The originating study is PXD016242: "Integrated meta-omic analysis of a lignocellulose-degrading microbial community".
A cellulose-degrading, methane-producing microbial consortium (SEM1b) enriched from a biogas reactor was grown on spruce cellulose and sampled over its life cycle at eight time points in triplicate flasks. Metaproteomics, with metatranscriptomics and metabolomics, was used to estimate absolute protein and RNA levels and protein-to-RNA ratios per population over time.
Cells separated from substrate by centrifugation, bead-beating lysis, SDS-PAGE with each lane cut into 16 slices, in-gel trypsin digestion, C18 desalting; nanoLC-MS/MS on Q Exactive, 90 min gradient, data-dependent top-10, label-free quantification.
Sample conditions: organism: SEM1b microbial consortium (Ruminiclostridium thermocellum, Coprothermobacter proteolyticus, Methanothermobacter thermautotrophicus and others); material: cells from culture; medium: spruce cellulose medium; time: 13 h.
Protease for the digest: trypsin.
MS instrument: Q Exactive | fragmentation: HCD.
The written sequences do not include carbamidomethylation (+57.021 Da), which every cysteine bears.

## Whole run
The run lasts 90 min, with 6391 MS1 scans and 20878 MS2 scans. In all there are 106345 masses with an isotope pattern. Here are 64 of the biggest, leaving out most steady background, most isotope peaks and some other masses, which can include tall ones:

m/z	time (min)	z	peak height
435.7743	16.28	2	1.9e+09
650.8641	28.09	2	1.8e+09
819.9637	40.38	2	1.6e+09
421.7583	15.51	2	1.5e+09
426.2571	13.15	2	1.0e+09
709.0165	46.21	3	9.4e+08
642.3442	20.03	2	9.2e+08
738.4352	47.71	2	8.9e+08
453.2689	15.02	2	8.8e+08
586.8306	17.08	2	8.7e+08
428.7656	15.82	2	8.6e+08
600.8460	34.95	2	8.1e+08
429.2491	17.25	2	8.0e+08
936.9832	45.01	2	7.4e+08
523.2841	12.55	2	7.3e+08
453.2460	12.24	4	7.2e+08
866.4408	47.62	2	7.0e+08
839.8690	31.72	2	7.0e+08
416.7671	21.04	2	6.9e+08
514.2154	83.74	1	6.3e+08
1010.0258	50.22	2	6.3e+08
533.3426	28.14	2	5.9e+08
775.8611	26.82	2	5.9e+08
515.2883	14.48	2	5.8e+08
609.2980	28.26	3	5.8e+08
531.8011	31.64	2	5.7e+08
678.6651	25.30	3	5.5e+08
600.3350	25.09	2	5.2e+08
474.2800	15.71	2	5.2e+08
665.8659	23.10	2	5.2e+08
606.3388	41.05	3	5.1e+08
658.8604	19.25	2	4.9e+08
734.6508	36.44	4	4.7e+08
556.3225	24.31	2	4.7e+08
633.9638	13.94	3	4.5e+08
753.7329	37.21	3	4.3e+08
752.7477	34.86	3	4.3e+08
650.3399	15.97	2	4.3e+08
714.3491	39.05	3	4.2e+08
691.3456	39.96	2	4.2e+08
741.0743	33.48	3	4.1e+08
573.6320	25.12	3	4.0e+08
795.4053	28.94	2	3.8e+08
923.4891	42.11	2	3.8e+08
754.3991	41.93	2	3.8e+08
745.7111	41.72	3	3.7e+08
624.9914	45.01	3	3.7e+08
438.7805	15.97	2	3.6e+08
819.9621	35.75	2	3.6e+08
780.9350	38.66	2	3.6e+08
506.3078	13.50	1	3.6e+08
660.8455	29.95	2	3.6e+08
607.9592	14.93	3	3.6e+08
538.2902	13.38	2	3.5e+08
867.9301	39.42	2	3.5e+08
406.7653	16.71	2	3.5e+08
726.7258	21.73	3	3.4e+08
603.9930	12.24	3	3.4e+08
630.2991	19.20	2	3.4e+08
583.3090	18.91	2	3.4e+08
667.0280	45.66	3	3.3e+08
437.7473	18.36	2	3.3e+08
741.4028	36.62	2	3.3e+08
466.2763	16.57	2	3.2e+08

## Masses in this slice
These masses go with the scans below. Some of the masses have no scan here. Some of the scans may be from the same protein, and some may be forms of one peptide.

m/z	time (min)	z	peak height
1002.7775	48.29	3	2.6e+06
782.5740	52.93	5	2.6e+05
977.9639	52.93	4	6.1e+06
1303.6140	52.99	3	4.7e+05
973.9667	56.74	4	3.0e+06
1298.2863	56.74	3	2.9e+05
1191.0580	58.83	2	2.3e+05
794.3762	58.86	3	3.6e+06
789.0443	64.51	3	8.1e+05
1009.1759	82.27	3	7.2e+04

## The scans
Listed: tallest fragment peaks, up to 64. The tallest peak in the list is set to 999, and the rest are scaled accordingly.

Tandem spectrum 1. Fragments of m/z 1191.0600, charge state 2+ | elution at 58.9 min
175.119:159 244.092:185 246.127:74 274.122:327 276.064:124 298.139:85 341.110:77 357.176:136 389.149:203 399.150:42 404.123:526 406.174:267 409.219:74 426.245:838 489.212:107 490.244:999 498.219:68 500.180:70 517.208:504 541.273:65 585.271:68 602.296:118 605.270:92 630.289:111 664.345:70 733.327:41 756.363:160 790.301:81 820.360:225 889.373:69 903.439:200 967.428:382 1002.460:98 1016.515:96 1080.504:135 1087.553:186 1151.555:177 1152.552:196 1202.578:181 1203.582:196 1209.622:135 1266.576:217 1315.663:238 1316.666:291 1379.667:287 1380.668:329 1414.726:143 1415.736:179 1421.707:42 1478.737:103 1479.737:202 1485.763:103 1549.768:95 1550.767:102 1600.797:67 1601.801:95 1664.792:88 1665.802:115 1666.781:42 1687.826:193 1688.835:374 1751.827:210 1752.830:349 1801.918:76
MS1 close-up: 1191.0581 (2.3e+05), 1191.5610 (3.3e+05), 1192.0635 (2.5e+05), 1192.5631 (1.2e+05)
ID: ICDQISDAVLDAIFSQDPM(+15.99)AR
Confidence in the match: firm, 99%
Matched peaks:
490.244,y4
426.245,y4-CH4SO
404.123,internal-CDQ
517.208,b4
967.428,y8
1688.835,y16-CH4SO iso1
1752.830,y16 iso1
1380.668,y12 iso1
274.122,b2
1316.666,y12-CH4SO iso1
1379.667,y12
1315.663,y12-CH4SO
820.360,y7
1266.576,y11
1751.827,y16
389.149,b3
1152.552,y10 iso1
1203.582,y11-CH4SO iso1
1687.826,y16-CH4SO
1087.553,y10-CH4SO
1202.578,y11-CH4SO
1415.736,y13-CH4SO iso1
1151.555,y10
756.363,y7-CH4SO
175.119,y1
1414.726,y13-CH4SO
357.176,internal-DQI
1080.504,y9
602.296,a5
1665.802,y15 iso1
630.289,b5
489.212,a4
1478.737,y13
1485.763,y14-CH4SO
1550.767,y14 iso1
1002.460,b9
1016.515,y9-CH4SO
1549.768,y14
1601.801,y15-CH4SO iso1
605.270,y5
1664.792,y15
246.127,a2
500.180,b4-NH3
1600.797,y15-CH4SO
541.273,y5-CH4SO
733.327,y6

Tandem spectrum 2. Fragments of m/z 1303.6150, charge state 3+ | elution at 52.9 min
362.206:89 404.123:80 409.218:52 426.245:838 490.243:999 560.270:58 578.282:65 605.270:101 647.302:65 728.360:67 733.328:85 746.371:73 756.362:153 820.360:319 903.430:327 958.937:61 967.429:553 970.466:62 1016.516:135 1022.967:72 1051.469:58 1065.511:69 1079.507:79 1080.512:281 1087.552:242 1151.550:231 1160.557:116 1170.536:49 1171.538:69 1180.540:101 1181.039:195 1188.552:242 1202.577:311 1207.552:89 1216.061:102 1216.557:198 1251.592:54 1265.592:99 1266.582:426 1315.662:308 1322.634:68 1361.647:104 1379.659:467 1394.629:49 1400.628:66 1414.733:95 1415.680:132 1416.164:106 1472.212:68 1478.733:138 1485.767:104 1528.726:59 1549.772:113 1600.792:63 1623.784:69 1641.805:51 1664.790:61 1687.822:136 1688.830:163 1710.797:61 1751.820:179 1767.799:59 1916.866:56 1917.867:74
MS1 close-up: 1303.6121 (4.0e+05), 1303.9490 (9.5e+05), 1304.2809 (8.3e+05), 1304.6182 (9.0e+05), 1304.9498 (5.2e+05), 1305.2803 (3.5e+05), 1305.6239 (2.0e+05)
Relative to scan 1, the neutral mass is about 1527.72 Da heavier. Shared peaks include that scan's y9, y10, y11, y12, y13, y14, y15 and y16. Shifted by that mass: that scan's b3 to 1916.866 (b17 here).
ID: LFTSESVTEGHPDKICDQISDAVLDAIFSQDPM(+15.99)AR
Confidence in the match: firm, 99%
Matched peaks:
490.243,y4
426.245,y4-CH4SO
967.429,y8
1379.659,y12
1266.582,y11
903.430,y8-CH4SO
820.360,y7
1202.577,y11-CH4SO
1315.662,y12-CH4SO
1080.512,y9
1188.552,b11
1087.552,y10-CH4SO
1151.550,y10
1216.557,b22++ iso1
1181.039,b21++ iso1
1751.820,y16
1688.830,y16-CH4SO iso1
756.362,y7-CH4SO
1478.733,y13
1687.822,y16-CH4SO
1016.516,y9-CH4SO
1160.557,a11
1549.772,y14
1361.647,y12-H2O
1485.767,y14-CH4SO
1216.061,b22++
1180.540,b21++
605.270,y5
1265.592,b23++
1414.733,y13-CH4SO
1207.552,b22-NH3++
362.206,b3
733.328,y6
404.123,internal-CDQ
1079.507,b19++
1917.867,b17 iso1
746.371,b7-H2O
1022.967,b18++
1623.784,b15-H2O
1171.538,b21-H2O++
1400.628,b13
647.302,b6-H2O
578.282,b5
1600.792,y15-CH4SO
958.937,b17++
1664.790,y15
1528.726,b14
560.270,b5-H2O
1916.866,b17
1641.805,b15
1170.536,b11-H2O

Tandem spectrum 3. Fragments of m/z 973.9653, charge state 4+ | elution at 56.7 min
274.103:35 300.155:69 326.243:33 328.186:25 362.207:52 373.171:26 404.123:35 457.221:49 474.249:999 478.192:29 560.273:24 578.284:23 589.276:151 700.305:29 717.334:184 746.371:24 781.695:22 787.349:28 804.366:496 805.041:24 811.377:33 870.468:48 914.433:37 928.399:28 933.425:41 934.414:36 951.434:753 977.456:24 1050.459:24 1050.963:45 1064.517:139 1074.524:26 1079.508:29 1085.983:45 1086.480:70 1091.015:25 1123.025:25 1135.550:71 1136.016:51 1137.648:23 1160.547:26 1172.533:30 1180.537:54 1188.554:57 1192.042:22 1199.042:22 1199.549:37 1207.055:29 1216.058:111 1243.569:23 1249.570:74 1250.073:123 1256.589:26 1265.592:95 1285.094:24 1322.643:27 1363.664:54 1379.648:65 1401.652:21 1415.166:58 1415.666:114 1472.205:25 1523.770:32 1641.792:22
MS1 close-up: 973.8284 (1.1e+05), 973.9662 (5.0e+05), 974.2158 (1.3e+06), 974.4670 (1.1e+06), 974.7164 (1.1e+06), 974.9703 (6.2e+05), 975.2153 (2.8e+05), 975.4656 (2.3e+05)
Against scan 2, the neutral mass is about 15.99 Da lighter. Shared peaks include that scan's b3, b5, b11, b19++, b21++, b22++ and b23++. Moved by the same mass: that scan's y4 to 474.249, y5 to 589.276, y6 to 717.334, y7 to 804.366, y8 to 951.434.
ID: LFTSESVTEGHPDKICDQISDAVLDAIFSQDPMAR
Confidence in the match: good, 90%
Matched peaks:
474.249,y4
951.434,y8
804.366,y7
717.334,y6
589.276,y5
1064.517,y9
1415.666,b26++ iso1
1216.058,b22++
1265.592,b23++
1135.550,y10
300.155,internal-LDA
1379.648,b25++
1415.166,b26++
1188.554,b11
1363.664,y12
1180.537,b21++
362.207,b3
457.221,y4-NH3
933.425,y8-H2O
934.414,y8-NH3
274.103,internal-SDA
404.123,internal-CDQ
478.192,internal-FSQD
1079.508,b19++
700.305,y6-NH3
1207.055,b22-H2O++
373.171,internal-SDAV
1256.589,b23-H2O++
328.186,internal-VLD
1123.025,b20++
560.273,b5-H2O
746.371,b7-H2O
578.284,b5

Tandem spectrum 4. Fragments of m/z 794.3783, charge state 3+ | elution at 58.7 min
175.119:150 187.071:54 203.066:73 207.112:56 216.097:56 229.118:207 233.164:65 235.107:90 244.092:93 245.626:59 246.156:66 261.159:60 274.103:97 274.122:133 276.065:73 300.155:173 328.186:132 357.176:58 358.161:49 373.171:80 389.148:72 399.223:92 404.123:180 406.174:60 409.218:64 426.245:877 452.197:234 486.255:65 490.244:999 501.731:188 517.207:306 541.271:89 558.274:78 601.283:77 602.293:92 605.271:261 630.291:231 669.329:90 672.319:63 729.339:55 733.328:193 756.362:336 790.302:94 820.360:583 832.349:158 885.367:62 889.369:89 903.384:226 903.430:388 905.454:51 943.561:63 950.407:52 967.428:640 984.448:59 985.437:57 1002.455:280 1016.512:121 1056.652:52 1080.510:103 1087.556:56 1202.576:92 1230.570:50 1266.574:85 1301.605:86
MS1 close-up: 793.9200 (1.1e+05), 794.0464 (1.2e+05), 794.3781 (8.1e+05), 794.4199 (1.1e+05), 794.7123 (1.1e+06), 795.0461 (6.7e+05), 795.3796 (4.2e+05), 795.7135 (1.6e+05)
Same neutral mass as scan 1, in a different charge state and at about the same time. Shared peaks include that scan's y1, y4, y5, y6, y7, y8, y9 and y11.
ID: ICDQISDAVLDAIFSQDPM(+15.99)AR
Confidence in the match: firm, 99%
Matched peaks:
490.244,y4
426.245,y4-CH4SO
967.428,y8
820.360,y7
903.430,y8-CH4SO
756.362,y7-CH4SO
517.207,b4
1002.455,b9
605.271,y5
630.291,b5
903.384,b8
229.118,internal-LD
733.328,y6
404.123,internal-CDQ
300.155,internal-LDA
832.349,b7
175.119,y1
274.122,b2
328.186,internal-VLD
1016.512,y9-CH4SO
1080.510,y9
274.103,internal-SDA
244.092,internal-DQ
1202.576,a11
399.223,internal-DAVL
602.293,a5
669.329,y6-CH4SO
235.107,internal-FS
541.271,y5-CH4SO
1301.605,b12
1266.574,y11
373.171,internal-SDAV
276.065,internal-CD
203.066,internal-SD
389.148,b3
246.156,y2
233.164,internal-IF-CO
261.159,internal-IF
984.448,b9-H2O
245.626,y4++
357.176,internal-DQI
985.437,b9-NH3
216.097,internal-SQ
1087.556,y10-CH4SO
207.112,internal-FS-CO
187.071,internal-DA
950.407,y8-NH3
1230.570,b11
358.161,y6-H2O++

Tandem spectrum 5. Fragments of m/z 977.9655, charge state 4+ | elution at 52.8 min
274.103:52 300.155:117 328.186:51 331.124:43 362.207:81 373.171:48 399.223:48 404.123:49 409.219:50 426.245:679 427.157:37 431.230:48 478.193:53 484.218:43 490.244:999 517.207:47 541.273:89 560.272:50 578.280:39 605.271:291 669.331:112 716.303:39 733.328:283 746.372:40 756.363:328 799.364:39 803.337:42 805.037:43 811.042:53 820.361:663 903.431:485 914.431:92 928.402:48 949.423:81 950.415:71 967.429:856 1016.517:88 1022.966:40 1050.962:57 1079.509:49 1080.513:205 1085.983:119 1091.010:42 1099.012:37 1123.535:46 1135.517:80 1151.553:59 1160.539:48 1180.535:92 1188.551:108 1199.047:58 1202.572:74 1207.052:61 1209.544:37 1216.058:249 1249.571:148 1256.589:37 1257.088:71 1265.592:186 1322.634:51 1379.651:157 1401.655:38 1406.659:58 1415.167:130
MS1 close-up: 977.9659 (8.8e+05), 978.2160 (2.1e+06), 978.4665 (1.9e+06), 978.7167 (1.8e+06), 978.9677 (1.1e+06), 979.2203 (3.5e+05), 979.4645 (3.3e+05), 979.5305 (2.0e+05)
The same neutral mass as scan 2, in a different charge state and at about the same time. The peaks in common include scan 2's y4, y5, y6, y7, y8, y9, y10 and y12.
ID: LFTSESVTEGHPDKICDQISDAVLDAIFSQDPM(+15.99)AR
Confidence in the match: good, 90%
Matched peaks:
490.244,y4
967.429,y8
426.245,y4-CH4SO
820.361,y7
903.431,y8-CH4SO
756.363,y7-CH4SO
605.271,y5
733.328,y6
1216.058,b22++
1080.513,y9
1265.592,b23++
1379.651,y12
1415.167,b26++
300.155,internal-LDA
669.331,y6-CH4SO
1188.551,b11
1180.535,b21++
541.273,y5-CH4SO
1016.517,y9-CH4SO
362.207,b3
949.423,y8-H2O
1202.572,y11-CH4SO
1257.088,b23-NH3++
1207.052,b22-H2O++
1151.553,y10
1406.659,b26-NH3++
478.193,internal-FSQD
811.042,b22+++
274.103,internal-SDA
328.186,internal-VLD
560.272,b5-H2O
1079.509,b19++
404.123,internal-CDQ
399.223,internal-DAVL
431.230,b4-H2O
373.171,internal-SDAV
517.207,internal-ICDQ
331.124,internal-SQD
484.218,y8++
803.337,y7-NH3
746.372,b7-H2O
1022.966,b18++
716.303,y6-NH3
578.280,b5
1256.589,b23-H2O++

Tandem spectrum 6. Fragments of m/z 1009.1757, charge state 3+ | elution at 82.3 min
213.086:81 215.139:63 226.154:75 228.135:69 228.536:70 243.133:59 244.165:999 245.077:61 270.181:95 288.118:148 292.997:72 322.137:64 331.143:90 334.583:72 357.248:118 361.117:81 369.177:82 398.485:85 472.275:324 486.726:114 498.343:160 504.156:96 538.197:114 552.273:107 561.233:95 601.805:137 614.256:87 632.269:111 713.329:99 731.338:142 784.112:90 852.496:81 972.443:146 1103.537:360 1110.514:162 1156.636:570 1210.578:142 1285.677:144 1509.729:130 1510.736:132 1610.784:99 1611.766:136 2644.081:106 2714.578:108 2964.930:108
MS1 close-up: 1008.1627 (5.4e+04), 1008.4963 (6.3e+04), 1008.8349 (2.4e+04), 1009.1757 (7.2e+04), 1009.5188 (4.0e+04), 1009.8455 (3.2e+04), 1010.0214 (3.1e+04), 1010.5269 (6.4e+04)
ID: VACETAVTTGLVLVTGEITTNCYVDIPK selected as M+1
Confidence in the match: tentative, 45%
Alternatives: VACETAVTTGLVLVTGEITTN(+0.98)CYVDIPK - speculative, 15%; something else - tentative, 40%
The extra dalton could be deamidation or an isotope peak.
Matched peaks under the best match:
244.165,y2
1103.537,b11
472.275,y4
288.118,internal-TGE
972.443,b10-H2O
731.338,b7
1210.578,y10
1510.736,y13 iso1
1509.729,y13
357.248,y3
538.197,internal-CYVD
632.269,b6
1610.784,y14
713.329,b7-H2O
561.233,b5
270.181,internal-GLV
331.143,b3
614.256,b6-H2O
361.117,internal-ACE
226.154,y2-H2O
215.139,internal-IT
243.133,internal-EI

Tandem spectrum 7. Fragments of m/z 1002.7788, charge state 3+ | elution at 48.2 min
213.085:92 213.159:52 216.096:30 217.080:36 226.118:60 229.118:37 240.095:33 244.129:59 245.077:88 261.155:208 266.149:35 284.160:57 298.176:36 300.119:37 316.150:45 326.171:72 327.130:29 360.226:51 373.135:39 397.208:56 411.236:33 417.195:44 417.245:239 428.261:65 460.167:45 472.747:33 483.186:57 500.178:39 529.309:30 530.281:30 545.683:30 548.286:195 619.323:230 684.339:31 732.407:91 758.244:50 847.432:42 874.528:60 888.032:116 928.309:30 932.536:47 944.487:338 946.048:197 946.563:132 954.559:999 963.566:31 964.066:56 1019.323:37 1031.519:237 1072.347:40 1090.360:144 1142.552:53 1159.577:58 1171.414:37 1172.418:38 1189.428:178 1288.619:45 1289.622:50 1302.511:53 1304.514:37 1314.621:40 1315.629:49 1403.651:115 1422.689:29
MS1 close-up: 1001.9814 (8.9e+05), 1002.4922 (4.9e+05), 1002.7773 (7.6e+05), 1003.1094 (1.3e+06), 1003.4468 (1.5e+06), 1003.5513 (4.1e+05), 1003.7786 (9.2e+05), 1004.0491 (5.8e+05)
ID: YGFDCDTCAVLTSIDEQSPDIAMGVNK
Confidence in the match: firm, 99%
Matched peaks:
944.487,y9
417.245,y4
1031.519,y10
619.323,y6
261.155,y2
548.286,y5
1189.428,b10
1090.360,b9
1403.651,y13
213.085,internal-PD
732.407,y7
245.077,internal-DE
326.171,internal-PDI
244.129,y2-NH3
1159.577,y11
483.186,b4
397.208,internal-PDIA
1142.552,y11-NH3
1302.511,b11
213.159,internal-VL
360.226,y3
1289.622,y12 iso1
758.244,b6
316.150,internal-SID
460.167,internal-DEQS
1288.619,y12
417.195,internal-TSID
847.432,y8
1072.347,b9-H2O
373.135,internal-DEQ
1172.418,b10-H2O iso1
1171.414,b10-H2O
300.119,internal-SPD
229.118,internal-ID
1019.323,b8
217.080,internal-DT
472.747,y9++
216.096,internal-QS

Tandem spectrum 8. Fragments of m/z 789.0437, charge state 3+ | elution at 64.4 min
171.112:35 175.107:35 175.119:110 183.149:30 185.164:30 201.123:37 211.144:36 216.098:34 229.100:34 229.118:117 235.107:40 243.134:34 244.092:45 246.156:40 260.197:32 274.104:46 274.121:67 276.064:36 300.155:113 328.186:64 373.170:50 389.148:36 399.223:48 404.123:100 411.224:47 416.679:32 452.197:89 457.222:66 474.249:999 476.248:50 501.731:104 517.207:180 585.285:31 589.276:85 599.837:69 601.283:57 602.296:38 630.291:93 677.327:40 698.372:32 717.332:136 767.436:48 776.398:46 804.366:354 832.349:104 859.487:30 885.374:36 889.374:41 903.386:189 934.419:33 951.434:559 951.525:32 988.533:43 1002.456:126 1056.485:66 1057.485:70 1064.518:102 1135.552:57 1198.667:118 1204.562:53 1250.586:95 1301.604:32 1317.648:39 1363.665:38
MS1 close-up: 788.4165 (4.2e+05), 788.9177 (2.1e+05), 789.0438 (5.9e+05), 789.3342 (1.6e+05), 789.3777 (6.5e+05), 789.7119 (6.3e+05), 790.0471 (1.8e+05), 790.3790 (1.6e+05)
Against scan 1, this peptide measures about 16.00 Da lighter. Shared peaks include that scan's b2, b3, b4, b5, b9 and y1. Shifted by that mass: that scan's y4 to 474.249, y5 to 589.276, y7 to 804.366, y8 to 951.434, y9 to 1064.518.
ID: ICDQISDAVLDAIFSQDPMAR
Confidence in the match: firm, 99%
Matched peaks:
474.249,y4
951.434,y8
804.366,y7
903.386,b8
517.207,b4
1002.456,b9
229.118,y4-NH3++
300.155,internal-LDA
175.119,y1
832.349,b7
1064.518,y9
404.123,internal-CDQ
1250.586,y11
630.291,b5
589.276,y5
274.121,b2
457.222,y4-NH3
328.186,internal-VLD
1135.552,y10
476.248,internal-IFSQ
373.170,internal-SDAV
399.223,internal-DAVL
274.104,internal-SDA
244.092,internal-DQ
246.156,y2
235.107,internal-FS
1363.665,y12
602.296,a5
201.123,internal-IS
885.374,b8-H2O
389.148,b3
276.064,internal-CD
171.112,internal-AV
216.098,internal-SQ
229.100,internal-PM
1301.604,b12

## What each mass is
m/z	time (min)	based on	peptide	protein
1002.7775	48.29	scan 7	YGFDCDTCAVLTSIDEQSPDIAMGVNK	metK
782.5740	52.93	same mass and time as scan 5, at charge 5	LFTSESVTEGHPDKICDQISDAVLDAIFSQDPM(+15.99)AR	metK
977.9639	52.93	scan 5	LFTSESVTEGHPDKICDQISDAVLDAIFSQDPM(+15.99)AR	metK
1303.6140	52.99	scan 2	LFTSESVTEGHPDKICDQISDAVLDAIFSQDPM(+15.99)AR	metK
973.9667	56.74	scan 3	LFTSESVTEGHPDKICDQISDAVLDAIFSQDPMAR	metK
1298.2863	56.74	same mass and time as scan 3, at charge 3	LFTSESVTEGHPDKICDQISDAVLDAIFSQDPMAR	metK
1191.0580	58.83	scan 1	ICDQISDAVLDAIFSQDPM(+15.99)AR	metK
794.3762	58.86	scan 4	ICDQISDAVLDAIFSQDPM(+15.99)AR	metK
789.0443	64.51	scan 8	ICDQISDAVLDAIFSQDPMAR	metK
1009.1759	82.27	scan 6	VACETAVTTGLVLVTGEITTNCYVDIPK selected as M+1 (only a guess)	metK, if the peptide is right

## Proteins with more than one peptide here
- Scans 1, 2, 3, 4, 5, 7 and 8: 3 peptides of S-adenosylmethionine synthase (metK, A3DHM4, Acetivibrio thermocellus). These scans cover residues 5-39 and 83-109 of its 397 residues. Scan 6 may belong here too.